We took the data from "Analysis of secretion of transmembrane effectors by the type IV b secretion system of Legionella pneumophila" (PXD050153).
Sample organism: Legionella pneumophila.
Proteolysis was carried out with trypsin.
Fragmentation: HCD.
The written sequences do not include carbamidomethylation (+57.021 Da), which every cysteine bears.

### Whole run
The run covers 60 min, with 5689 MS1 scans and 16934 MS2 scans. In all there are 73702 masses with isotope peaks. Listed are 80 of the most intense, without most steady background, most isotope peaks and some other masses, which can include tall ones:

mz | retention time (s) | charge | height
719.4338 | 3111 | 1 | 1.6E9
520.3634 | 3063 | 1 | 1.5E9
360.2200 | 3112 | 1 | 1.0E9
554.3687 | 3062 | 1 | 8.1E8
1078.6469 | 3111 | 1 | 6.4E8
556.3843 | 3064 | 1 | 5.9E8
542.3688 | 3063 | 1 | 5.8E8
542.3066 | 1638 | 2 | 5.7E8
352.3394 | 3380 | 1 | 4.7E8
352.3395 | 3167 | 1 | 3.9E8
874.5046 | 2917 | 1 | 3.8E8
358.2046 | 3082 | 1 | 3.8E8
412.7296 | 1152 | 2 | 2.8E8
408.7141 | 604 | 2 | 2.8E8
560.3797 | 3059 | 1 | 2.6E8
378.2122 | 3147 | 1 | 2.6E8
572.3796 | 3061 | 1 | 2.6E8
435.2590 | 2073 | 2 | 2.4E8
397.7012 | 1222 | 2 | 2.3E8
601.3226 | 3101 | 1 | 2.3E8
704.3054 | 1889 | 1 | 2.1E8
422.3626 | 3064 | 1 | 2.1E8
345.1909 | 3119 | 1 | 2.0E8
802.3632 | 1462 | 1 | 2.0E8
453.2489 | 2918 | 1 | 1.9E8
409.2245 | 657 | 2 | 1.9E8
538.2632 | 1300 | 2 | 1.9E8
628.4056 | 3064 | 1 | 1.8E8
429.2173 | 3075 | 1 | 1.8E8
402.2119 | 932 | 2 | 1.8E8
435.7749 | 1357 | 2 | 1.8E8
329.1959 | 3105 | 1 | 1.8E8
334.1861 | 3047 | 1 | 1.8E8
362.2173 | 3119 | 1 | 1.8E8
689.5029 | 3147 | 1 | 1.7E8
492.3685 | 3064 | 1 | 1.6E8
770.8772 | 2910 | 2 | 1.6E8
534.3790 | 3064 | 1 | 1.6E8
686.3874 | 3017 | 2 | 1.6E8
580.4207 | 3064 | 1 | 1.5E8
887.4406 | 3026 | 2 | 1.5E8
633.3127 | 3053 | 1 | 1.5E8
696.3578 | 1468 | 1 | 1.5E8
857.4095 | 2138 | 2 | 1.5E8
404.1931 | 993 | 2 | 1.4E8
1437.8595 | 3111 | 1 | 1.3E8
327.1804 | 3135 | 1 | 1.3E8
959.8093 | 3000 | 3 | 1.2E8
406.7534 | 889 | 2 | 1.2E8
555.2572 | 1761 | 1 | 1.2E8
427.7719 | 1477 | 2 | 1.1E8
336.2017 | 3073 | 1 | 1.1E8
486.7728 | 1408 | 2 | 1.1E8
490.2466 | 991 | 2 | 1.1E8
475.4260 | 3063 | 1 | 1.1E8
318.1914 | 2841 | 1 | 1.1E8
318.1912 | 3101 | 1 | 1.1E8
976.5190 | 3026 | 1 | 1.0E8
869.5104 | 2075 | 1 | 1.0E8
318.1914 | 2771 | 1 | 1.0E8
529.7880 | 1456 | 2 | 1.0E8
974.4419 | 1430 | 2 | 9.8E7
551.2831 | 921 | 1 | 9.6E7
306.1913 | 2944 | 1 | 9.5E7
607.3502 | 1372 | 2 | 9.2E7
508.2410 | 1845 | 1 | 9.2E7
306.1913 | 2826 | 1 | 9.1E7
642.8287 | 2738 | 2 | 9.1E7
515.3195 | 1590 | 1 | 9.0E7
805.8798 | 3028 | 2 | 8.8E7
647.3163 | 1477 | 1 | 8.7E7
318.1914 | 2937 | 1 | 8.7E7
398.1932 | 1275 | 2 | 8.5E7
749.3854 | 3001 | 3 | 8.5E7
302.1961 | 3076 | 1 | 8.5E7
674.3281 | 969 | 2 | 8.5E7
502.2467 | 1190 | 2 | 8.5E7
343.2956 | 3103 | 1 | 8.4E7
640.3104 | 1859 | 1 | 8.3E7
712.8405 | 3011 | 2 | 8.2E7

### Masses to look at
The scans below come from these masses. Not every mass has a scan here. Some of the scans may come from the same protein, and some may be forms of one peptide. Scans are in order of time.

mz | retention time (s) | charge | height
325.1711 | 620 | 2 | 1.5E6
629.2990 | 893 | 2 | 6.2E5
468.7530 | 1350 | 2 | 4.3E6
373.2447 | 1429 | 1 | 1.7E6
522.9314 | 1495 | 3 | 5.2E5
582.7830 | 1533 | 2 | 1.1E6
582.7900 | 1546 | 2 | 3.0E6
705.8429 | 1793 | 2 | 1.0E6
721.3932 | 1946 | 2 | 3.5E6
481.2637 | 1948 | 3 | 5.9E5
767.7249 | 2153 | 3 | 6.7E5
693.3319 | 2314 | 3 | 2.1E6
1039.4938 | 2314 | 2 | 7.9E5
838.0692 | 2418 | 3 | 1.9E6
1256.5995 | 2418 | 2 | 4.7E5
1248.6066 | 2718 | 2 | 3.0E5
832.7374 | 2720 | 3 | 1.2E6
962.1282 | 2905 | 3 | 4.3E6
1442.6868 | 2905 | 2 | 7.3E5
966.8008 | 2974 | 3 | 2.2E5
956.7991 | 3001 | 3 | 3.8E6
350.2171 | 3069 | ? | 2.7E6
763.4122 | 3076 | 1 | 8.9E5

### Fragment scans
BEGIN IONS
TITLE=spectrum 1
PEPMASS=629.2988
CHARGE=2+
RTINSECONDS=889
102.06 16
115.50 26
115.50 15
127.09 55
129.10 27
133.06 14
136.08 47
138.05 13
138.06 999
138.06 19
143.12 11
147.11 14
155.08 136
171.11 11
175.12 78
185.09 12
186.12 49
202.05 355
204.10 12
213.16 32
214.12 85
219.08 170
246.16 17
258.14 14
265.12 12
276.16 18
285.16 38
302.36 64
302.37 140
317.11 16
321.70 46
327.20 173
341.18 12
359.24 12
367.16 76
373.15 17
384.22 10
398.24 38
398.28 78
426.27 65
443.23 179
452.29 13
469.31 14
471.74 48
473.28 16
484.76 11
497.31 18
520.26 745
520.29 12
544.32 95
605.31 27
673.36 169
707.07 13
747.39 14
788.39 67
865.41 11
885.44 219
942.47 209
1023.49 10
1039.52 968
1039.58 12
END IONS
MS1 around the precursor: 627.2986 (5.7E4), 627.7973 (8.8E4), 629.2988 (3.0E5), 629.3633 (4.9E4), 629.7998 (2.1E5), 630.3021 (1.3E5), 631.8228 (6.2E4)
Proposed peptides: {"AM(+15.99)PGPDEANIAR": "99%"}
Peak labels: E immonium (102.06) | b_2-CH4SO (155.08) | y_1 (175.12) | b_2 (219.08) | y_2 (246.16) | y_3 (359.24) | internal PGPD (367.16) | b_4 (373.15) | y_8^2+ (443.23) | y_9^2+ (471.74) | y_4 (473.28) | y_10^2+ (520.26) | y_5 (544.32) | y_6 (673.36) | y_7 (788.39) | y_8 (885.44) | y_9 (942.47) | y_10 (1039.52)

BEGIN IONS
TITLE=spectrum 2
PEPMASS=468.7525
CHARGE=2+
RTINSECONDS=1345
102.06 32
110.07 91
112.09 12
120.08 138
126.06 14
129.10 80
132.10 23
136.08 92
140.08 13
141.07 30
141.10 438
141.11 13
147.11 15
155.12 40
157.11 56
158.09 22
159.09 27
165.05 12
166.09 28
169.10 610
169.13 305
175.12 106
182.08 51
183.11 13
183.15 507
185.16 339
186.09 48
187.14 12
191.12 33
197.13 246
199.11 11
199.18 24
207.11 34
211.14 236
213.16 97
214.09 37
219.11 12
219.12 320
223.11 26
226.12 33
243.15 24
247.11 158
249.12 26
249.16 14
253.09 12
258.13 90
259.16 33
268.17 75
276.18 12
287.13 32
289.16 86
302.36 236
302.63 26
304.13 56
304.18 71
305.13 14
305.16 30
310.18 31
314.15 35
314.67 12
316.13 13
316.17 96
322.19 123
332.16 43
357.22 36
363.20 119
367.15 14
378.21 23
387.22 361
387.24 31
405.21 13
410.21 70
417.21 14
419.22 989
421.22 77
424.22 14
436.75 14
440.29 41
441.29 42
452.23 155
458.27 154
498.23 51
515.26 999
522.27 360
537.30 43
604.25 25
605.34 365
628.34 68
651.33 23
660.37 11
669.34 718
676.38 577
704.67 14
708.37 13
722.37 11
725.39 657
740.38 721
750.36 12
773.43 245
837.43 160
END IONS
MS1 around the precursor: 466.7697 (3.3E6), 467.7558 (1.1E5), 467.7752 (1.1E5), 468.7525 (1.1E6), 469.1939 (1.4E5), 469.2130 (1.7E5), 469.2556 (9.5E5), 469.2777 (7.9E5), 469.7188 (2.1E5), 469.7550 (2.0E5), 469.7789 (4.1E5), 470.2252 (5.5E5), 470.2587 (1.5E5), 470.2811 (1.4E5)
Proposed peptides: {"VPAFTVM(+15.99)R": "99%"}
Peak labels: R-NH3 immonium (112.09) | F immonium (120.08) | y_1-H2O (157.11) | y_1-NH3 (158.09) | a_2 (169.13) | y_1 (175.12) | b_2 (197.13) | b_3 (268.17) | y_2-NH3 (305.13) | internal PAF (316.17) | y_3-CH4SO (357.22) | y_7-CH4SO^2+ (387.22) | y_7-H2O^2+ (410.21) | internal PAFT (417.21) | y_7^2+ (419.22) | y_3 (421.22) | parent-CH4SO^2+ (436.75) | y_4-CH4SO (458.27) | y_4 (522.27) | y_5-CH4SO (605.34) | y_5-H2O (651.33) | y_5 (669.34) | y_6-CH4SO (676.38) | y_6-H2O (722.37) | y_6 (740.38) | y_7-CH4SO (773.43) | y_7 (837.43)

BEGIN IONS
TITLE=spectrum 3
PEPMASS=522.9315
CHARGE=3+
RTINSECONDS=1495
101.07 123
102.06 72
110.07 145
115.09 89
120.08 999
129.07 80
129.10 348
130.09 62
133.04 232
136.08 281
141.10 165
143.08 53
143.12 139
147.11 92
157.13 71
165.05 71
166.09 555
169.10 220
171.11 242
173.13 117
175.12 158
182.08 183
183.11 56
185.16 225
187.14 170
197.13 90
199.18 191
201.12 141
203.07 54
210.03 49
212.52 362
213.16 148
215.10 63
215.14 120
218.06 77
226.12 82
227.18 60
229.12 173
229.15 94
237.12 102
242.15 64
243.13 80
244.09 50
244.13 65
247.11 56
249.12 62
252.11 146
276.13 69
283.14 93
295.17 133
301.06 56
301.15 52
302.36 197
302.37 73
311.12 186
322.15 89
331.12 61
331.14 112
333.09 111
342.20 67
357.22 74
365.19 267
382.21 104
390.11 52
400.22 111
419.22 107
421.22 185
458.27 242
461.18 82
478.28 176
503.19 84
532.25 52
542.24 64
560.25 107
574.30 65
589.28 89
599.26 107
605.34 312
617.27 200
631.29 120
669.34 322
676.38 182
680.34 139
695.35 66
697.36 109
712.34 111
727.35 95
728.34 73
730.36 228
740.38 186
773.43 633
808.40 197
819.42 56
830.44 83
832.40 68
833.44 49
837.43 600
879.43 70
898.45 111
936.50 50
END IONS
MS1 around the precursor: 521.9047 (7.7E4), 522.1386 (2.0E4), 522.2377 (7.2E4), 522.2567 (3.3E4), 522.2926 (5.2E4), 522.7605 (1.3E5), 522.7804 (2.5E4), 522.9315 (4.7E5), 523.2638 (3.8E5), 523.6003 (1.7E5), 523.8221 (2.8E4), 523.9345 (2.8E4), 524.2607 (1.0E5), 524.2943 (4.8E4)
Relative to scan 2, this peptide measures about 630.28 Da heavier. Recurring here: that scan's y_1, y_3, y_5, y_6, y_7 and y_7^2+. Shifted by that mass: scan 2's b_3 to 898.45 (b_9 here).
Proposed peptides: {"LGCGDKVPAFTVM(+15.99)R": "99%"}
Peak labels: F immonium (120.08) | C(cam) immonium (133.04) | a_2 (143.12) | b_2 (171.11) | y_1 (175.12) | internal GDK (301.15) | y_2 (322.15) | b_3 (331.14) | internal CGD (333.09) | y_3-CH4SO (357.22) | internal GCGD (390.11) | internal GDKV (400.22) | y_7^2+ (419.22) | y_3 (421.22) | y_4-CH4SO (458.27) | internal CGDK (461.18) | b_5 (503.19) | y_5-CH4SO (605.34) | b_6 (631.29) | y_5 (669.34) | y_6-CH4SO (676.38) | y_13-CH4SO^2+ (695.35) | b_7-H2O (712.34) | y_13^2+ (727.35) | b_7 (730.36) | y_6 (740.38) | y_7-CH4SO (773.43) | y_7-H2O (819.42) | y_7 (837.43) | b_9 (898.45) | y_8 (936.50)

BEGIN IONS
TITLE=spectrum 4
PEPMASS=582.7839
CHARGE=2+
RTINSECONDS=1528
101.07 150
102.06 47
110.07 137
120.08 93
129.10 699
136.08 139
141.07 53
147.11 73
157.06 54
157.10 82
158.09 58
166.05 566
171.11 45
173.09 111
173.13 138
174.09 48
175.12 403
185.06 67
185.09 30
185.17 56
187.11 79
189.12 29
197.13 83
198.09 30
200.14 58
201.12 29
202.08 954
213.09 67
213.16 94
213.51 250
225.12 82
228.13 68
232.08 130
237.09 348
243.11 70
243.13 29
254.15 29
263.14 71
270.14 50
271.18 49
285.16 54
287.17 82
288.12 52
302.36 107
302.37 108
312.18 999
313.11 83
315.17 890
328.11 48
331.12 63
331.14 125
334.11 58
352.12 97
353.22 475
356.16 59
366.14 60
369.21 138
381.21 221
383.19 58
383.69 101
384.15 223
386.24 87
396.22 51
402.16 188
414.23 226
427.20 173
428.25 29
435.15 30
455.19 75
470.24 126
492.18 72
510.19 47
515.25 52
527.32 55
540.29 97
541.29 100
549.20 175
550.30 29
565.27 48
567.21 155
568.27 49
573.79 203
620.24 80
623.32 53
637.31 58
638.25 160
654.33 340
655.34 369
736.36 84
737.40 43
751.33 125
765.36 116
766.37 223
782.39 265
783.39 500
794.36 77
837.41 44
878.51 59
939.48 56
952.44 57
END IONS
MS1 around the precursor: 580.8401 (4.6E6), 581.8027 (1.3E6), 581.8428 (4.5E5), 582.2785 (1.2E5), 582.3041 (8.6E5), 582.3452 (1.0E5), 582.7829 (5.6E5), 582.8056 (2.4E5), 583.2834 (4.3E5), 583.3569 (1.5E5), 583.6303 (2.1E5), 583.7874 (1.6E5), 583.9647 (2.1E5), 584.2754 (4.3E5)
Proposed peptides: {"SNLVLAGGTDAM(+15.99)": "99%"}
Peak labels: y_1-CH4SO (102.06) | y_1 (166.05) | y_2-CH4SO (173.09) | a_2 (174.09) | b_2-NH3 (185.06) | b_2 (202.08) | y_2 (237.09) | a_3 (287.17) | y_3-CH4SO (288.12) | b_3 (315.17) | internal GGTD (331.12) | y_3-H2O (334.11) | y_3 (352.12) | a_4 (386.24) | b_4-H2O (396.22) | b_4 (414.23) | y_4-H2O (435.15) | y_5-H2O (492.18) | y_5 (510.19) | b_5 (527.32) | y_6-H2O (549.20) | y_6 (567.21) | y_7-H2O (620.24) | y_7 (638.25) | y_8 (751.33)

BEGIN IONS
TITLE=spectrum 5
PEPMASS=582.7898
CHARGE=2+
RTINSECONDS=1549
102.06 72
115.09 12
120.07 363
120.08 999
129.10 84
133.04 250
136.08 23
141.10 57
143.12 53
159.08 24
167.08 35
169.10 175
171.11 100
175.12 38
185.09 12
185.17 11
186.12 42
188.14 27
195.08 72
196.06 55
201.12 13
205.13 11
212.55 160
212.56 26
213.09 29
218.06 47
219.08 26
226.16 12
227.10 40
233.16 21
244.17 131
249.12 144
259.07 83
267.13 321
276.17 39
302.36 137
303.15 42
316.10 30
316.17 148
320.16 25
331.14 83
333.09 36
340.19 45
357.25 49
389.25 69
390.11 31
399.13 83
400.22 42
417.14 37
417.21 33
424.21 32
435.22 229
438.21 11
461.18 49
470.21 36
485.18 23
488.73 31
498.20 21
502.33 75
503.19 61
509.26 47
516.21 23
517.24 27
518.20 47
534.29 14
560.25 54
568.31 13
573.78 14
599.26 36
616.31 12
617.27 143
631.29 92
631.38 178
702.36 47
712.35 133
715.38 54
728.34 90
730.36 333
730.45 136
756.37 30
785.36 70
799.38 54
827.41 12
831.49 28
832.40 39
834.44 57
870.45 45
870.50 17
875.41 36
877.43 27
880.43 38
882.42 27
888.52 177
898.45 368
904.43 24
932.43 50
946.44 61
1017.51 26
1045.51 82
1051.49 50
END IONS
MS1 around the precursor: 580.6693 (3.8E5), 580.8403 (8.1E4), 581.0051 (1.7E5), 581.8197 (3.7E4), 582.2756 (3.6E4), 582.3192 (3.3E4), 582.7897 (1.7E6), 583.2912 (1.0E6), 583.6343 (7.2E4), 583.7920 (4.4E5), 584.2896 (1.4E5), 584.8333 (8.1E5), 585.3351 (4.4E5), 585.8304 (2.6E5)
Relative to scan 3, the neutral mass is about 402.21 Da lighter. The peaks in common include scan 3's b_2, b_3, b_5, b_6, b_7 and b_9. Moved by the same mass: scan 3's y_5 to 267.13 (y_2 here), y_7 to 435.22 (y_4 here), y_8 to 534.29 (y_5 here).
Proposed peptides: {"LGCGDKVPAFT": "99%"}
Peak labels: y_1-H2O (102.06) | y_1 (120.07) | F immonium (120.08) | C(cam) immonium (133.04) | internal PA-CO (141.10) | a_2 (143.12) | internal PA (169.10) | b_2 (171.11) | internal GC (218.06) | y_2-H2O (249.12) | y_2 (267.13) | a_3 (303.15) | internal PAF (316.17) | y_3-H2O (320.16) | b_3 (331.14) | internal CGD (333.09) | internal GCGD (390.11) | internal GDKV (400.22) | y_4-H2O (417.21) | y_4 (435.22) | internal CGDK (461.18) | b_5-H2O (485.18) | y_9-H2O^2+ (488.73) | b_5 (503.19) | y_10-H2O^2+ (517.24) | y_5 (534.29) | parent-H2O^2+ (573.78) | b_6 (631.29) | a_7 (702.36) | b_7-H2O (712.35) | b_7 (730.36) | b_8 (827.41) | y_8 (834.44) | a_9 (870.45) | b_9-H2O (880.43) | b_9 (898.45) | a_10 (1017.51) | b_10 (1045.51) | y_10 (1051.49)

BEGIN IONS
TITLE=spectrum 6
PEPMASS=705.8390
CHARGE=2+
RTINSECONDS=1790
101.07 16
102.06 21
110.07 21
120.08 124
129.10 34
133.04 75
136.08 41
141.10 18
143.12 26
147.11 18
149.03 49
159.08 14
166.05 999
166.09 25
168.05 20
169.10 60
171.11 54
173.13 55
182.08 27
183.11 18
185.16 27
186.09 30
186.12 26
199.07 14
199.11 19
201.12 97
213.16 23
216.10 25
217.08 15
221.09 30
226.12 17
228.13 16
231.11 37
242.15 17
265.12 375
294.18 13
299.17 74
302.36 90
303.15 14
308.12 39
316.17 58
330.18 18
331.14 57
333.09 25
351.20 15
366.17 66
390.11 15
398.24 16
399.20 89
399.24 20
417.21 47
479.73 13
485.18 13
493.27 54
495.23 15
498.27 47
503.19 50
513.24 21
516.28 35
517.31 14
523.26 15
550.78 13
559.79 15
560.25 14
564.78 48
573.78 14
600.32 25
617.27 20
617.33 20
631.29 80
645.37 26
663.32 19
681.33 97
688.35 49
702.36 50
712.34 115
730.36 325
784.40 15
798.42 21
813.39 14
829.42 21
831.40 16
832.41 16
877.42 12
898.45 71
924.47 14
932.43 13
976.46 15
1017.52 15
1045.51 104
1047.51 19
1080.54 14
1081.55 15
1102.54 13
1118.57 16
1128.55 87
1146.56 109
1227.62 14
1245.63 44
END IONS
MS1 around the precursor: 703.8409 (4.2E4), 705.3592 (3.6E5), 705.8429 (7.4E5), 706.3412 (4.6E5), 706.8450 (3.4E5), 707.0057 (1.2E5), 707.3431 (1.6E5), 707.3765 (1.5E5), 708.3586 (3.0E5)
Against scan 3, the neutral mass is about 156.11 Da lighter. Recurring here: scan 3's b_2, b_3, b_5, b_6, b_7 and b_9. Moved by the same mass: that scan's y_5 to 513.24 (y_4 here), y_7 to 681.33 (y_6 here).
Proposed peptides: {"LGCGDKVPAFTVM(+15.99)": "90%"}
Peak labels: y_1-CH4SO (102.06) | F immonium (120.08) | C(cam) immonium (133.04) | internal PA-CO (141.10) | a_2 (143.12) | y_1 (166.05) | internal PA (169.10) | b_2 (171.11) | y_2-CH4SO (201.12) | y_2 (265.12) | a_3 (303.15) | internal PAF (316.17) | b_3 (331.14) | internal CGD (333.09) | y_3 (366.17) | internal GCGD (390.11) | internal PAFT (417.21) | b_5-H2O (485.18) | y_4-H2O (495.23) | b_5 (503.19) | y_4 (513.24) | internal PAFTV (516.28) | b_10^2+ (523.26) | b_11-H2O^2+ (564.78) | b_11^2+ (573.78) | y_6-CH4SO (617.33) | b_6 (631.29) | y_6-H2O (663.32) | y_6 (681.33) | a_7 (702.36) | b_7-H2O (712.34) | b_7 (730.36) | b_9 (898.45) | a_10 (1017.52) | b_10 (1045.51) | y_10 (1080.54) | y_10 isotope (1081.55) | a_11 (1118.57) | b_11-H2O (1128.55) | b_11 (1146.56) | b_12-H2O (1227.62) | b_12 (1245.63)

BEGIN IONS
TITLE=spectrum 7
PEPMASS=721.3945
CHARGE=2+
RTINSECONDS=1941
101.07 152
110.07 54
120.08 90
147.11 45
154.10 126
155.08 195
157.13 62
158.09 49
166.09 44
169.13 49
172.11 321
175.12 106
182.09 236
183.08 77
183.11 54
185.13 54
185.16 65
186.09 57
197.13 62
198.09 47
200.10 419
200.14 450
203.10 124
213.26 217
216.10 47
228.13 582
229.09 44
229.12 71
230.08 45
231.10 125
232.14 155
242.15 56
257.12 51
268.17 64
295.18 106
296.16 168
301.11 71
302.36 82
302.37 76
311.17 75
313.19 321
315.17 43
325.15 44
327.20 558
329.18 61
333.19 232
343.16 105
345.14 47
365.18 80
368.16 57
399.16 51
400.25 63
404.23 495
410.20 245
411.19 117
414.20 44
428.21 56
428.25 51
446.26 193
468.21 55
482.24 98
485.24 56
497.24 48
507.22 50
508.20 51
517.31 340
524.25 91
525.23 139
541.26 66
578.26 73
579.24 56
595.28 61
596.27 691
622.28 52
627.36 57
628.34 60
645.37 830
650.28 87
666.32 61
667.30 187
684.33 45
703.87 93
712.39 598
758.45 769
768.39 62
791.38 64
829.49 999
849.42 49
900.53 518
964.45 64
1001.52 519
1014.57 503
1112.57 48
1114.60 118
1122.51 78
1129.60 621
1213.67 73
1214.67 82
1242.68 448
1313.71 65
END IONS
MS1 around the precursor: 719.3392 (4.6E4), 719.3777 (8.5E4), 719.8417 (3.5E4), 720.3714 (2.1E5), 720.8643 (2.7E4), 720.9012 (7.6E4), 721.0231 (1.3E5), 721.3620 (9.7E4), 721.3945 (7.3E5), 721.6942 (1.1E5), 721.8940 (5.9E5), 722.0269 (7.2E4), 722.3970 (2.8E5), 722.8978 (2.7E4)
Proposed peptides: {"QALDNAAIQIATGR": "99%"}
Peak labels: a_1 (101.07) | internal AL-CO (157.13) | y_1-NH3 (158.09) | a_2 (172.11) | y_1 (175.12) | b_2-H2O (182.09) | b_2-NH3 (183.08) | internal AL (185.13) | internal NA (186.09) | b_2 (200.10) | internal LD (229.12) | internal DN (230.08) | y_2 (232.14) | internal IQ (242.15) | internal NAA (257.12) | b_3-H2O (295.18) | b_3-NH3 (296.16) | internal DNA (301.11) | b_3 (313.19) | y_3 (333.19) | internal LDN (343.16) | y_4 (404.23) | b_4-H2O (410.20) | b_4-NH3 (411.19) | internal ALDN (414.20) | b_4 (428.21) | y_5 (517.31) | b_5-H2O (524.25) | b_5-NH3 (525.23) | b_6-H2O (595.28) | b_6-NH3 (596.27) | y_6-H2O (627.36) | y_6-NH3 (628.34) | y_6 (645.37) | b_7-H2O (666.32) | b_7-NH3 (667.30) | b_7 (684.33) | parent-H2O^2+ (712.39) | y_7 (758.45) | y_8 (829.49) | y_9 (900.53) | y_10 (1014.57) | y_11-NH3 (1112.57) | y_11 (1129.60) | y_12 (1242.68) | y_13 (1313.71)

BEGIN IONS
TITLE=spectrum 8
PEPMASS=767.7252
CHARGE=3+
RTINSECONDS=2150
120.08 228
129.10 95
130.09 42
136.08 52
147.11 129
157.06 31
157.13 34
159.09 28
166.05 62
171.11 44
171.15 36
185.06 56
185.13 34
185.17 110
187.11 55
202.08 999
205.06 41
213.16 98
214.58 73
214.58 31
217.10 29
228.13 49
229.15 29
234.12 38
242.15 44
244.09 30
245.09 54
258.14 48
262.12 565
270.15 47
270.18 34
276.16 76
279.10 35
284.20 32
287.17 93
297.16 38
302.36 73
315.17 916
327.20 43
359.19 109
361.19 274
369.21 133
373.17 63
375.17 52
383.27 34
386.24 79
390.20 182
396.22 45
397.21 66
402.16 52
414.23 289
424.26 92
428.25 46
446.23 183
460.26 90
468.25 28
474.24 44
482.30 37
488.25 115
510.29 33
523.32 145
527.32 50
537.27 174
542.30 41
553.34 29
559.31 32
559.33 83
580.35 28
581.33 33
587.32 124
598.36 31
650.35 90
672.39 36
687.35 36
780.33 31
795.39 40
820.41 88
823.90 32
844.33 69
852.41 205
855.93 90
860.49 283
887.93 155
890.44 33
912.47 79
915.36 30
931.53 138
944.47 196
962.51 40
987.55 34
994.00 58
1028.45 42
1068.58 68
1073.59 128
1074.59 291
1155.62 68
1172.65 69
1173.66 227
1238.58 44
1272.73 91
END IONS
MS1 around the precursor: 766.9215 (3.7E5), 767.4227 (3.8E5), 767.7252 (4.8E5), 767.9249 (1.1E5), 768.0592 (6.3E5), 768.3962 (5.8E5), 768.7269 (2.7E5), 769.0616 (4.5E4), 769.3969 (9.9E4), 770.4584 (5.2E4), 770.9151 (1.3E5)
Against scan 4, this peptide measures about 1136.60 Da heavier. The peaks in common include scan 4's b_2, b_3, b_4 and b_5.
Proposed peptides: {"SNLVLAGGTDAM(+15.99)SHAPLLFNEK": "99%"}
Peak labels: F immonium (120.08) | y_1-H2O (129.10) | y_1-NH3 (130.09) | y_1 (147.11) | internal LA-CO (157.13) | b_2-NH3 (185.06) | internal LA (185.13) | internal LV-CO (185.17) | b_2 (202.08) | internal LV (213.16) | internal NL (228.13) | internal FN-CO (234.12) | internal LAG (242.15) | internal NE (244.09) | y_2-H2O (258.14) | internal FN (262.12) | y_2 (276.16) | internal VLA (284.20) | a_3 (287.17) | b_3-H2O (297.16) | b_3 (315.17) | internal NLV (327.20) | y_3-NH3 (373.17) | a_4 (386.24) | y_3 (390.20) | b_4-H2O (396.22) | b_4-NH3 (397.21) | b_4 (414.23) | b_5-NH3 (510.29) | b_5 (527.32) | y_4 (537.27) | b_6-H2O (580.35) | b_6-NH3 (581.33) | b_6 (598.36) | y_5 (650.35) | y_12^2+ (687.35) | y_14^2+ (795.39) | y_16-CH4SO^2+ (820.41) | y_15^2+ (823.90) | y_16^2+ (852.41) | y_17-CH4SO^2+ (855.93) | y_7 (860.49) | y_17^2+ (887.93) | y_18-CH4SO^2+ (912.47) | y_8 (931.53) | y_18^2+ (944.47) | y_19^2+ (994.00) | y_9 (1068.58) | y_10 (1155.62)

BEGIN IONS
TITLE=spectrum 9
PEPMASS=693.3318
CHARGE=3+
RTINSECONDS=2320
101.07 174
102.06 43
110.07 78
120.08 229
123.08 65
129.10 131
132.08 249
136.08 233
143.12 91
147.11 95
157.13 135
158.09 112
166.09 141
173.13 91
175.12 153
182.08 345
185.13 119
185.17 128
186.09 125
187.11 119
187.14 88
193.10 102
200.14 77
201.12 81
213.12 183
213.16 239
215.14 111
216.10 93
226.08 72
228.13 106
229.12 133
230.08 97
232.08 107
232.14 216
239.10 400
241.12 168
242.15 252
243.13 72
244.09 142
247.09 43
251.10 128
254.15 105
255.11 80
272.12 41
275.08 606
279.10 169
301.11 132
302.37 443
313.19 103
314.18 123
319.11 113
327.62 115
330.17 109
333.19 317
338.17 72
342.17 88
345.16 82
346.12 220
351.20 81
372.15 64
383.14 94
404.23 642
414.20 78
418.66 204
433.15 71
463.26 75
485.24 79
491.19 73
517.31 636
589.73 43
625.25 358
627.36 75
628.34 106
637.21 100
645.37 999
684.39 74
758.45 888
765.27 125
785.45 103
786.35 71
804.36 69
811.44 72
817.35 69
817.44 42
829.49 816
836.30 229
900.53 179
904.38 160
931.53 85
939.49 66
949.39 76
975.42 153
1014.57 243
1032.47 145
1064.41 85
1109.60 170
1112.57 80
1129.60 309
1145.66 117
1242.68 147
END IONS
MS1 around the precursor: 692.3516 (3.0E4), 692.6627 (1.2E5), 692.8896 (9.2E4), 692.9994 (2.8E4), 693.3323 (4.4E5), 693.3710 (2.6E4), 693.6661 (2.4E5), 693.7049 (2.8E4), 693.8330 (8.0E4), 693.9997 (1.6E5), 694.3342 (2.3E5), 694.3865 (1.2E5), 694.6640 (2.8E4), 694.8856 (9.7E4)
Against scan 7, this peptide measures about 636.20 Da heavier. Shared peaks include that scan's y_5, y_6, y_7, y_8, y_9, y_10, y_11 and y_12. Shifted by that mass: that scan's b_2 to 836.30 (b_8 here), b_3 to 949.39 (b_9 here), b_4 to 1064.41 (b_10 here).
Proposed peptides: {"NCASGM(+15.99)QALDNAAIQIATGR": "99%"}
Peak labels: Q immonium (101.07) | internal AL-CO (157.13) | y_1-NH3 (158.09) | y_1 (175.12) | internal AL (185.13) | internal NA (186.09) | internal LD-CO (201.12) | internal ASG (216.10) | internal LD (229.12) | internal DN (230.08) | internal CA (232.08) | y_2 (232.14) | internal IQ (242.15) | a_2 (247.09) | b_2 (275.08) | internal DNA (301.11) | internal QAL (313.19) | y_6-H2O^2+ (314.18) | internal CAS (319.11) | y_3 (333.19) | b_3 (346.12) | internal DNAA (372.15) | y_4 (404.23) | internal ALDN (414.20) | b_4 (433.15) | y_5 (517.31) | y_6-H2O (627.36) | y_6-NH3 (628.34) | b_6 (637.21) | y_6 (645.37) | y_7 (758.45) | b_7 (765.27) | y_8 (829.49) | b_8 (836.30) | y_9 (900.53) | b_9 (949.39) | y_10 (1014.57) | b_10 (1064.41) | y_11-NH3 (1112.57) | y_11 (1129.60) | y_12 (1242.68)

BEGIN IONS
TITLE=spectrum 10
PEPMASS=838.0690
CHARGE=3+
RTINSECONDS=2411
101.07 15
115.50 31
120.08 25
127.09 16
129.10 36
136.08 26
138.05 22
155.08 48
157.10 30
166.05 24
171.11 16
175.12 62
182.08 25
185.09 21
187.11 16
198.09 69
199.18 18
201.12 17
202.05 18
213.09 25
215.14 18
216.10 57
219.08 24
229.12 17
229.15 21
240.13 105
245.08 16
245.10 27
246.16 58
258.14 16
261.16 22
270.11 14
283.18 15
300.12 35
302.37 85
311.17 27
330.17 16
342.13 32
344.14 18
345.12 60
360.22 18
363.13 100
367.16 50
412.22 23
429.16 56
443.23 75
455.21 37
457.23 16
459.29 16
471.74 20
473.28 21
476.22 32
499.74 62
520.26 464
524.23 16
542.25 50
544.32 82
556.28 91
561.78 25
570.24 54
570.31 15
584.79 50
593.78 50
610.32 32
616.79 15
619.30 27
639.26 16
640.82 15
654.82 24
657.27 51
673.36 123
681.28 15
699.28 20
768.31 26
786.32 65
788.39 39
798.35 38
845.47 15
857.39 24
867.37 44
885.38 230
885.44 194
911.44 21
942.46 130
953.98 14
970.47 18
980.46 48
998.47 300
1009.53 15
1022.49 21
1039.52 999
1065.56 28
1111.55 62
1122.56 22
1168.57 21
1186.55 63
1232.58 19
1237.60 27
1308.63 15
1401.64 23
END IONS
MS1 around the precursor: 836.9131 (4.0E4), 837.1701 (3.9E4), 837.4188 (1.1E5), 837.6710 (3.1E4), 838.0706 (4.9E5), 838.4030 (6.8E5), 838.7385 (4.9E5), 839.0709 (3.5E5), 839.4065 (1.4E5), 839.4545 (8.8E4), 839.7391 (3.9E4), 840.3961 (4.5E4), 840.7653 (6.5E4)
Relative to scan 1, the neutral mass is about 1254.60 Da heavier. The peaks in common include scan 1's y_6, y_7, y_8, y_8^2+, y_9, y_9^2+, y_10 and y_10^2+.
Proposed peptides: {"SPDELDEVIIGSAM(+15.99)PGPDEANIAR": "99%"}
Peak labels: internal PG-CO (127.09) | internal PG (155.08) | a_2 (157.10) | internal IG (171.11) | y_1 (175.12) | b_2 (185.09) | internal GSA-H2O (198.09) | internal LD-CO (201.12) | internal PD (213.09) | internal GSA (216.10) | internal AM(+15.99) (219.08) | internal LD (229.12) | internal IGS-H2O (240.13) | internal DE (245.08) | internal M(+15.99)P (245.10) | y_2 (246.16) | internal IGS (258.14) | internal GPD (270.11) | b_3 (300.12) | internal PDE (342.13) | internal DEV (344.14) | internal GSAM(+15.99) (363.13) | internal PGPD (367.16) | b_4 (429.16) | y_8^2+ (443.23) | internal PDEL (455.21) | internal LDEV (457.23) | y_9^2+ (471.74) | y_4 (473.28) | y_10^2+ (520.26) | b_5-H2O (524.23) | b_5 (542.25) | y_5 (544.32) | y_11-CH4SO^2+ (561.78) | internal PDELD (570.24) | y_11^2+ (593.78) | b_6-H2O (639.26) | b_6 (657.27) | y_6 (673.36) | internal PDELDE (699.28) | b_7-H2O (768.31) | b_7 (786.32) | y_7 (788.39) | a_8 (857.39) | b_8-H2O (867.37) | b_8 (885.38) | y_8 (885.44) | y_9 (942.46) | a_9 (970.47) | b_9-H2O (980.46) | b_9 (998.47) | y_10-NH3 (1022.49) | y_10 (1039.52) | b_10 (1111.55) | y_11-CH4SO (1122.56) | b_11 (1168.57) | y_11 (1186.55) | b_12-H2O (1237.60) | b_13-H2O (1308.63) | y_14 (1401.64)

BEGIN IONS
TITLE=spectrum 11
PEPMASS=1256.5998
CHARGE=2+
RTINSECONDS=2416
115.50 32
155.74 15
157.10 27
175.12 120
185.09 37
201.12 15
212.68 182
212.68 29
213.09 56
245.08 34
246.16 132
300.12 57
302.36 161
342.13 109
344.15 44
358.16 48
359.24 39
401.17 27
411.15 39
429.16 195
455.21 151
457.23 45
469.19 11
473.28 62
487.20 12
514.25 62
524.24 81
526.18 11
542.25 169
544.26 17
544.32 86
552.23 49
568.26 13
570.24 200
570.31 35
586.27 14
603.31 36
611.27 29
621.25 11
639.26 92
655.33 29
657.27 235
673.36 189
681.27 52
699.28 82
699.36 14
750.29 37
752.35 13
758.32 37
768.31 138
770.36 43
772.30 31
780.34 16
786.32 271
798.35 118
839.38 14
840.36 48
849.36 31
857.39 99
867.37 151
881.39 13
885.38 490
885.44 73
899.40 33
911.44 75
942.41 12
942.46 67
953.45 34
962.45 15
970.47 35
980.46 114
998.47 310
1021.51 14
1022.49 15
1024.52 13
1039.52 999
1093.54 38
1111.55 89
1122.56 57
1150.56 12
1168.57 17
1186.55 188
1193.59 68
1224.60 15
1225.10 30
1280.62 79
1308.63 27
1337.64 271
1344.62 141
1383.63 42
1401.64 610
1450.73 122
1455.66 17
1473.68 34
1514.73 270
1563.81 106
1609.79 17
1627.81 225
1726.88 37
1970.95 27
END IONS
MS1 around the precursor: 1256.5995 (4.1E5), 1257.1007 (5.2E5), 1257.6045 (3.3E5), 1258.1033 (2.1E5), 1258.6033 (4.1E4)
The same neutral mass as scan 10, at another charge and at about the same time. Shared peaks include scan 10's y_4, y_5, y_6, y_8, y_9, y_10, y_11 and y_14.
Proposed peptides: {"SPDELDEVIIGSAM(+15.99)PGPDEANIAR": "99%"}
Peak labels: a_2 (157.10) | y_1 (175.12) | b_2 (185.09) | internal PD (213.09) | internal DE (245.08) | y_2 (246.16) | b_3 (300.12) | internal PDE (342.13) | internal DEV (344.15) | internal DEL (358.16) | y_3 (359.24) | a_4 (401.17) | b_4-H2O (411.15) | b_4 (429.16) | internal PDEL (455.21) | internal LDEV (457.23) | y_4 (473.28) | internal ELDE (487.20) | a_5 (514.25) | b_5-H2O (524.24) | b_5 (542.25) | y_5 (544.32) | internal PDELD (570.24) | b_6-H2O (639.26) | b_6 (657.27) | y_6 (673.36) | internal PDELDE (699.28) | a_7 (758.32) | b_7-H2O (768.31) | b_7 (786.32) | a_8 (857.39) | b_8-H2O (867.37) | b_8 (885.38) | y_8 (885.44) | y_9 (942.46) | a_9 (970.47) | b_9-H2O (980.46) | b_9 (998.47) | y_10-H2O (1021.51) | y_10-NH3 (1022.49) | y_10 (1039.52) | b_10-H2O (1093.54) | b_10 (1111.55) | y_11-CH4SO (1122.56) | b_11-H2O (1150.56) | b_11 (1168.57) | y_11 (1186.55) | y_12-CH4SO (1193.59) | parent-CH4SO^2+ (1224.60) | parent-CH4SO^2+ isotope (1225.10) | y_13-CH4SO (1280.62) | b_13-H2O (1308.63) | y_14-CH4SO (1337.64) | y_13 (1344.62) | y_14-H2O (1383.63) | y_14 (1401.64) | y_15-CH4SO (1450.73) | b_14-H2O (1455.66) | b_14 (1473.68) | y_15 (1514.73) | y_16-CH4SO (1563.81) | y_16-H2O (1609.79) | y_16 (1627.81) | y_17 (1726.88) | y_19 (1970.95)

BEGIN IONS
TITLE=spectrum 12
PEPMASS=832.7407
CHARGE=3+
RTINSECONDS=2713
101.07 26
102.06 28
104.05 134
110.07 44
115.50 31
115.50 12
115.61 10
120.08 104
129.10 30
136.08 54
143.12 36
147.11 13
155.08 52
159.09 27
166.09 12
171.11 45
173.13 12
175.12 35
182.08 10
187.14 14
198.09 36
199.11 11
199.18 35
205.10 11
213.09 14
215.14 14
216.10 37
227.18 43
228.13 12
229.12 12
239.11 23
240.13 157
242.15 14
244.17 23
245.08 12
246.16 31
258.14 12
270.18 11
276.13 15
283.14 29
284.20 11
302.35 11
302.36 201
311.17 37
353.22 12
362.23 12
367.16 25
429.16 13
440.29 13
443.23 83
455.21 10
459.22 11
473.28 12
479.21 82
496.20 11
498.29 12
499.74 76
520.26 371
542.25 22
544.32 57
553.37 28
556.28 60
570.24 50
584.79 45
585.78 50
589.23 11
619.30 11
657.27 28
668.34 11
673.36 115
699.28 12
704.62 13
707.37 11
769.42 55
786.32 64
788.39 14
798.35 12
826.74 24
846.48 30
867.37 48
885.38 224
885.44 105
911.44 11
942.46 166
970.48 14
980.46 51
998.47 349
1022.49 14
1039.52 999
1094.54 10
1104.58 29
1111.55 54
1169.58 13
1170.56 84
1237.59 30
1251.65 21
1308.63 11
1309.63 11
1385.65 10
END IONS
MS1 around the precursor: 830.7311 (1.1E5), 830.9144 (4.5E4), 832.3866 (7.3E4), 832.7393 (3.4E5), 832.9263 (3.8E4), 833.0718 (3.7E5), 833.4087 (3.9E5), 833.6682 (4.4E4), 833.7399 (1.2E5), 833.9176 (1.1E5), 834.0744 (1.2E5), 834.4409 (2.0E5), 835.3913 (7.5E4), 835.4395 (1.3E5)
Relative to scan 11, the neutral mass is about 15.98 Da lighter. Shared peaks include that scan's y_1, y_2, y_4, y_5, y_6, y_8, y_9 and y_10. Moved by the same mass: that scan's y_11 to 1170.56, y_14 to 1385.65.
Proposed peptides: {"SPDELDEVIIGSAMPGPDEANIAR": "99%"}
Peak labels: E immonium (102.06) | M immonium (104.05) | internal IG-CO (143.12) | internal PG (155.08) | internal IG (171.11) | y_1 (175.12) | internal GSA-H2O (198.09) | internal II-CO (199.18) | internal PD (213.09) | internal GSA (216.10) | internal II (227.18) | internal NI (228.13) | internal LD (229.12) | internal IGS-H2O (240.13) | internal DE (245.08) | y_2 (246.16) | internal IGS (258.14) | internal IIG (284.20) | internal PGPD (367.16) | b_4 (429.16) | y_8^2+ (443.23) | internal PDEL (455.21) | y_4 (473.28) | internal PGPDE (496.20) | y_10^2+ (520.26) | b_5 (542.25) | y_5 (544.32) | internal PDELD (570.24) | y_11^2+ (585.78) | b_6 (657.27) | y_6 (673.36) | internal PDELDE (699.28) | b_7 (786.32) | y_7 (788.39) | b_8-H2O (867.37) | b_8 (885.38) | y_8 (885.44) | y_9 (942.46) | a_9 (970.48) | b_9-H2O (980.46) | b_9 (998.47) | y_10-NH3 (1022.49) | y_10 (1039.52) | b_10 (1111.55) | y_11 (1170.56) | b_12-H2O (1237.59) | b_13-H2O (1308.63) | b_13-H2O isotope (1309.63) | y_14 (1385.65)

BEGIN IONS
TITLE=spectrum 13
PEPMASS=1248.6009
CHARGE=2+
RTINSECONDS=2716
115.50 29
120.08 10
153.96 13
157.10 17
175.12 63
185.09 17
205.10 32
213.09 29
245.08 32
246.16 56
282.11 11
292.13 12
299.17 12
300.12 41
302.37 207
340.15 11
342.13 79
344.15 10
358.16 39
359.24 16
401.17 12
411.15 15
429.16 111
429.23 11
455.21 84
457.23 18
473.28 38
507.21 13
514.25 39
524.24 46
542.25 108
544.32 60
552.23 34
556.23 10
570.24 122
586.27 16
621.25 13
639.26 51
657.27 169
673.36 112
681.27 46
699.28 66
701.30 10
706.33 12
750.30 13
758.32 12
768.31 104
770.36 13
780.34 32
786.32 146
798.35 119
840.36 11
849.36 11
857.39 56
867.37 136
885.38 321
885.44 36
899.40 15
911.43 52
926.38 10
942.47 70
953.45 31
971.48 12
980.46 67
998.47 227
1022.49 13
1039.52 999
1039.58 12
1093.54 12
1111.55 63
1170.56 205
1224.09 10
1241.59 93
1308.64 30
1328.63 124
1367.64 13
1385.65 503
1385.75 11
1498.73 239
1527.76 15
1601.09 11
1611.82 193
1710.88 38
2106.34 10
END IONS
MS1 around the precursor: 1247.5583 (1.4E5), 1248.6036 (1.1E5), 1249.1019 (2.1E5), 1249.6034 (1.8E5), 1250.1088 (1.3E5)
The same neutral mass as scan 12, at another charge and at about the same time. Recurring here: that scan's y_4, y_5, y_6, y_8, y_9, y_10, y_11 and y_14.
Proposed peptides: {"SPDELDEVIIGSAMPGPDEANIAR": "99%"}
Peak labels: a_2 (157.10) | y_1 (175.12) | b_2 (185.09) | internal PD (213.09) | internal DE (245.08) | y_2 (246.16) | b_3-H2O (282.11) | internal ANI (299.17) | b_3 (300.12) | internal DEL-H2O (340.15) | internal PDE (342.13) | internal DEV (344.15) | internal DEL (358.16) | y_3 (359.24) | a_4 (401.17) | b_4-H2O (411.15) | b_4 (429.16) | internal PDEL (455.21) | internal LDEV (457.23) | y_4 (473.28) | a_5 (514.25) | b_5-H2O (524.24) | b_5 (542.25) | y_5 (544.32) | internal PDELD (570.24) | b_6-H2O (639.26) | b_6 (657.27) | y_6 (673.36) | internal PDELDE (699.28) | a_7 (758.32) | b_7-H2O (768.31) | b_7 (786.32) | a_8 (857.39) | b_8-H2O (867.37) | b_8 (885.38) | y_8 (885.44) | y_9 (942.47) | b_9-H2O (980.46) | b_9 (998.47) | y_10-NH3 (1022.49) | y_10 (1039.52) | b_10-H2O (1093.54) | b_10 (1111.55) | y_11 (1170.56) | y_12 (1241.59) | b_13-H2O (1308.64) | y_13 (1328.63) | y_14-H2O (1367.64) | y_14 (1385.65) | y_15 (1498.73) | y_16 (1611.82) | y_17 (1710.88)

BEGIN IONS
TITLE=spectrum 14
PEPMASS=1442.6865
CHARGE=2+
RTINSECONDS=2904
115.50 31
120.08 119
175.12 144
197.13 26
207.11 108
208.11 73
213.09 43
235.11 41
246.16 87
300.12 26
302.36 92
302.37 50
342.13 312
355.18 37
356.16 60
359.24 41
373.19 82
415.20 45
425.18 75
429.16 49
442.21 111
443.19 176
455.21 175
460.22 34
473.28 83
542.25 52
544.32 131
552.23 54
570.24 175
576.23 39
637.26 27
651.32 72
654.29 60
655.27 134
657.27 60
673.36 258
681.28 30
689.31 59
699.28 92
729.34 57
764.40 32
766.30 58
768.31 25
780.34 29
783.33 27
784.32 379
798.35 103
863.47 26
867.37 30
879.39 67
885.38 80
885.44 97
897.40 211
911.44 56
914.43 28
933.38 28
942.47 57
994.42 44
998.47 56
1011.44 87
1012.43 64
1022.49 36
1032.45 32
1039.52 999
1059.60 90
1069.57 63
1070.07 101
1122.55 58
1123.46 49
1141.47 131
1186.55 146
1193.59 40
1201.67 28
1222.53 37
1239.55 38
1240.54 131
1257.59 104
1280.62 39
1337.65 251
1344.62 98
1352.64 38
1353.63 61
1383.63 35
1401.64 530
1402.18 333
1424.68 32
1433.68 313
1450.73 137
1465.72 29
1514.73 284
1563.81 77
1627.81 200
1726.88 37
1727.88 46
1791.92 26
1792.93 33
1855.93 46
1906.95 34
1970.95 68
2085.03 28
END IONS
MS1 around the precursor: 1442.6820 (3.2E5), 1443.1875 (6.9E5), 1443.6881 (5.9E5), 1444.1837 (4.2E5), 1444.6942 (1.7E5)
Relative to scan 10, the neutral mass is about 372.17 Da heavier. The peaks in common include scan 10's y_4, y_5, y_6, y_8, y_9, y_10, y_11 and y_14. Moved by the same mass: scan 10's b_5 to 914.43 (b_8 here).
Proposed peptides: {"QPFSPDELDEVIIGSAM(+15.99)PGPDEANIAR": "99%"}
Peak labels: F immonium (120.08) | y_1 (175.12) | internal FS-CO (207.11) | b_2-H2O (208.11) | internal PD (213.09) | internal FS (235.11) | y_2 (246.16) | internal SPD (300.12) | internal PDE (342.13) | b_3-H2O (355.18) | b_3-NH3 (356.16) | y_3 (359.24) | b_3 (373.19) | internal SPDE (429.16) | b_4-H2O (442.21) | b_4-NH3 (443.19) | internal PDEL (455.21) | b_4 (460.22) | y_4 (473.28) | y_5 (544.32) | internal PDELD (570.24) | b_6-H2O (654.29) | b_6-NH3 (655.27) | y_6 (673.36) | internal PDELDE (699.28) | b_7-H2O (783.33) | b_7-NH3 (784.32) | y_8 (885.44) | b_8-NH3 (897.40) | b_8 (914.43) | y_9 (942.47) | b_9-H2O (1011.44) | b_9-NH3 (1012.43) | y_10-NH3 (1022.49) | y_10 (1039.52) | y_11-CH4SO (1122.55) | b_10-NH3 (1141.47) | y_11 (1186.55) | y_12-CH4SO (1193.59) | b_11-H2O (1239.55) | b_11-NH3 (1240.54) | y_13-CH4SO (1280.62) | y_14-CH4SO (1337.65) | y_13 (1344.62) | b_12-H2O (1352.64) | b_12-NH3 (1353.63) | y_14-H2O (1383.63) | y_14 (1401.64) | parent-H2O^2+ (1433.68) | y_15-CH4SO (1450.73) | b_13-H2O (1465.72) | y_15 (1514.73) | y_16-CH4SO (1563.81) | y_17 (1726.88) | y_17 isotope (1727.88) | y_18-CH4SO (1791.92) | y_18-CH4SO isotope (1792.93) | y_18 (1855.93) | y_19-CH4SO (1906.95) | y_19 (1970.95)

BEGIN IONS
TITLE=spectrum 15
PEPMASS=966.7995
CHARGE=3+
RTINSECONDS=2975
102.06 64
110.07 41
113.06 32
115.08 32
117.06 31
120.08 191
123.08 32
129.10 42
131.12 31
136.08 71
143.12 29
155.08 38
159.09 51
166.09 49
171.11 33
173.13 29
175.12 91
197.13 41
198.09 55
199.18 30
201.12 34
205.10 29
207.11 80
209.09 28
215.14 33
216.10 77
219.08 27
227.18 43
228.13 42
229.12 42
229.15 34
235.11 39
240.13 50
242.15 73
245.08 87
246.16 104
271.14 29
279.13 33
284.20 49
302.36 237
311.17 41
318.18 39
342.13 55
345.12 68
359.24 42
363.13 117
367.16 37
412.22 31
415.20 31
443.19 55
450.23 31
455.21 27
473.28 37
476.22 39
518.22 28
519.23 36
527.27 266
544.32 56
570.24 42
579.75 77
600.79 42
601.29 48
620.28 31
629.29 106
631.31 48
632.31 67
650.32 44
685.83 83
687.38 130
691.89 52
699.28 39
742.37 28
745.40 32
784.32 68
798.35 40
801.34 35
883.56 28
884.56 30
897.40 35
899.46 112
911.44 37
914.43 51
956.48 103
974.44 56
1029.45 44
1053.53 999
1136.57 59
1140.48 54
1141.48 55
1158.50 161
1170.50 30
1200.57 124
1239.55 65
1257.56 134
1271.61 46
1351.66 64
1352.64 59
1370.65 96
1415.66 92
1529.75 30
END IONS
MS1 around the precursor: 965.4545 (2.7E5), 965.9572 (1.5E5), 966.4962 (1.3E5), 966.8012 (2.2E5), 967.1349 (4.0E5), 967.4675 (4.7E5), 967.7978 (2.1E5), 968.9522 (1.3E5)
Against scan 14, this peptide measures about 14.02 Da heavier. The peaks in common include that scan's b_8, y_1, y_2, y_3, y_4 and y_5. Shifted by that mass: scan 14's y_6 to 687.38, y_8 to 899.46, y_9 to 956.48, y_10 to 1053.53, y_11 to 1200.57.
Proposed peptides: {"QPFSPDELDEVIIGSAM(+15.99)PGPDE(+14.02)ANIAR": "90%"}
Peak labels: E immonium (102.06) | F immonium (120.08) | internal IG-CO (143.12) | internal PG (155.08) | internal IG (171.11) | y_1 (175.12) | internal GSA-H2O (198.09) | internal II-CO (199.18) | internal LD-CO (201.12) | internal FS-CO (207.11) | b_2-NH3 (209.09) | internal GSA (216.10) | internal AM(+15.99) (219.08) | internal II (227.18) | internal NI (228.13) | internal LD (229.12) | internal FS (235.11) | internal DE (245.08) | y_2 (246.16) | internal IIG (284.20) | internal PDE (342.13) | y_3 (359.24) | internal GSAM(+15.99) (363.13) | internal PGPD (367.16) | b_4-NH3 (443.19) | y_8^2+ (450.23) | internal PDEL (455.21) | y_4 (473.28) | y_10^2+ (527.27) | y_5 (544.32) | internal PDELD (570.24) | y_11^2+ (600.79) | y_11^2+ isotope (601.29) | y_6 (687.38) | internal PDELDE (699.28) | b_7-NH3 (784.32) | b_7 (801.34) | b_8-NH3 (897.40) | y_8 (899.46) | b_8 (914.43) | y_9 (956.48) | b_9 (1029.45) | y_10 (1053.53) | y_11-CH4SO (1136.57) | b_10-H2O (1140.48) | b_10-H2O isotope (1141.48) | b_10 (1158.50) | y_11 (1200.57) | b_11-H2O (1239.55) | b_11 (1257.56) | y_12 (1271.61) | y_14-CH4SO (1351.66) | b_12-H2O (1352.64) | b_12 (1370.65) | y_14 (1415.66)

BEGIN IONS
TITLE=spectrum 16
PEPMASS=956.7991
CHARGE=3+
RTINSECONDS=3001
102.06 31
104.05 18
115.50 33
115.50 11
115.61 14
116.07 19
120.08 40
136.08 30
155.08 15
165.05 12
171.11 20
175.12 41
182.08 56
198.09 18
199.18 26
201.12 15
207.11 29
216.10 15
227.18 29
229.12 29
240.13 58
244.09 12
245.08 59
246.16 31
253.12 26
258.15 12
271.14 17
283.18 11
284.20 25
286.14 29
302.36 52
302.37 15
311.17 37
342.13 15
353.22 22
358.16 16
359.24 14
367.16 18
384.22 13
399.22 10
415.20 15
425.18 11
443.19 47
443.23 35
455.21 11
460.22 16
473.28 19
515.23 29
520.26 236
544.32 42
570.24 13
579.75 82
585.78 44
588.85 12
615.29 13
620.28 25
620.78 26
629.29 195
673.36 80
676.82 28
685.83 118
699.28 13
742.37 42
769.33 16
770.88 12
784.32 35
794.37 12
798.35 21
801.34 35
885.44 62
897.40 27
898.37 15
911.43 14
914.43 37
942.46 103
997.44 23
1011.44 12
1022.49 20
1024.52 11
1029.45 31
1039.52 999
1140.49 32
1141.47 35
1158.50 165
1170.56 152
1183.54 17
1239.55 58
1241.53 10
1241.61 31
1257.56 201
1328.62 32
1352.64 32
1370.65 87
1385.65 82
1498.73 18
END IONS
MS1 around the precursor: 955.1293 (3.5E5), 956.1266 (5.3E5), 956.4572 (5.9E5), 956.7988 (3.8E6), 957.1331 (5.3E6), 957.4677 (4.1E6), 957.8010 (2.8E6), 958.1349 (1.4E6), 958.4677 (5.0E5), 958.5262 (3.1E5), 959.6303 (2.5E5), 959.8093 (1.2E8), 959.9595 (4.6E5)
Against scan 14, this peptide measures about 15.98 Da lighter. Shared peaks include that scan's y_2, y_3, y_4, y_5, y_6, y_8, y_9 and y_10. Moved by the same mass: that scan's y_11 to 1170.56, y_13 to 1328.62, y_14 to 1385.65, y_15 to 1498.73.
Proposed peptides: {"QPFSPDELDEVIIGSAMPGPDEANIAR": "99%"}
Peak labels: E immonium (102.06) | M immonium (104.05) | F immonium (120.08) | internal PG (155.08) | internal IG (171.11) | y_1 (175.12) | internal GSA-H2O (198.09) | internal II-CO (199.18) | internal LD-CO (201.12) | internal GSA (216.10) | internal II (227.18) | internal LD (229.12) | internal IGS-H2O (240.13) | internal DE (245.08) | y_2 (246.16) | internal IGS (258.15) | internal IIG (284.20) | internal PDE (342.13) | internal DEL (358.16) | y_3 (359.24) | internal PGPD (367.16) | b_4-NH3 (443.19) | y_8^2+ (443.23) | internal PDEL (455.21) | b_4 (460.22) | y_4 (473.28) | y_10^2+ (520.26) | y_5 (544.32) | internal PDELD (570.24) | y_11^2+ (585.78) | y_6 (673.36) | internal PDELDE (699.28) | b_7-NH3 (784.32) | b_7 (801.34) | y_8 (885.44) | b_8-NH3 (897.40) | b_8 (914.43) | y_9 (942.46) | b_9-H2O (1011.44) | y_10-NH3 (1022.49) | b_9 (1029.45) | y_10 (1039.52) | b_10-H2O (1140.49) | b_10-NH3 (1141.47) | b_10 (1158.50) | y_11 (1170.56) | b_11-H2O (1239.55) | b_11 (1257.56) | y_13 (1328.62) | b_12-H2O (1352.64) | b_12 (1370.65) | y_14 (1385.65) | y_15 (1498.73)

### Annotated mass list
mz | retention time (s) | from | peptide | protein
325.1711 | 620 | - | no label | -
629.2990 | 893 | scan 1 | AM(+15.99)PGPDEANIAR | Thiolase (Q5ZV43)
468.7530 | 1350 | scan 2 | VPAFTVM(+15.99)R | Thiolase (Q5ZV43)
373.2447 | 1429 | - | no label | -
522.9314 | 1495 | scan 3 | LGCGDKVPAFTVM(+15.99)R | Thiolase (Q5ZV43)
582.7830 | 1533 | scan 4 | SNLVLAGGTDAM(+15.99) | Thiolase (Q5ZV43)
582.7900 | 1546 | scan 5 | LGCGDKVPAFT | Thiolase (Q5ZV43)
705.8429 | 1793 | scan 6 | LGCGDKVPAFTVM(+15.99) | Thiolase (Q5ZV43)
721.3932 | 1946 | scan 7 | QALDNAAIQIATGR | Thiolase (Q5ZV43)
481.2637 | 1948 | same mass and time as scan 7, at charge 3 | QALDNAAIQIATGR | Thiolase (Q5ZV43)
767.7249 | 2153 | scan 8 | SNLVLAGGTDAM(+15.99)SHAPLLFNEK | Thiolase (Q5ZV43)
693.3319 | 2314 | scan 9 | NCASGM(+15.99)QALDNAAIQIATGR | Thiolase (Q5ZV43)
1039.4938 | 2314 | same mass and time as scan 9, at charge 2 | NCASGM(+15.99)QALDNAAIQIATGR | Thiolase (Q5ZV43)
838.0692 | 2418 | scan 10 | SPDELDEVIIGSAM(+15.99)PGPDEANIAR | Thiolase (Q5ZV43)
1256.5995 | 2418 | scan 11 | SPDELDEVIIGSAM(+15.99)PGPDEANIAR | Thiolase (Q5ZV43)
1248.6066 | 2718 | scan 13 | SPDELDEVIIGSAMPGPDEANIAR | Thiolase (Q5ZV43)
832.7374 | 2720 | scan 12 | SPDELDEVIIGSAMPGPDEANIAR | Thiolase (Q5ZV43)
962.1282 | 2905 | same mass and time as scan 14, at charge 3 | QPFSPDELDEVIIGSAM(+15.99)PGPDEANIAR | Thiolase (Q5ZV43)
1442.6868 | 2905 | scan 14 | QPFSPDELDEVIIGSAM(+15.99)PGPDEANIAR | Thiolase (Q5ZV43)
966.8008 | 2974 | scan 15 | QPFSPDELDEVIIGSAM(+15.99)PGPDE(+14.02)ANIAR | Thiolase (Q5ZV43)
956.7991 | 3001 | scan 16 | QPFSPDELDEVIIGSAMPGPDEANIAR | Thiolase (Q5ZV43)
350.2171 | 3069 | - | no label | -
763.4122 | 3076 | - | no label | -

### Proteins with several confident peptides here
- Scans 1, 2, 3, 4, 5, 6, 7, 8, 9, 10, 11, 12, 13, 14, 15 and 16: 11 peptides of Thiolase (lpg1597, Q5ZV43). These scans cover residues 48-74 and 80-135 of its 439 residues.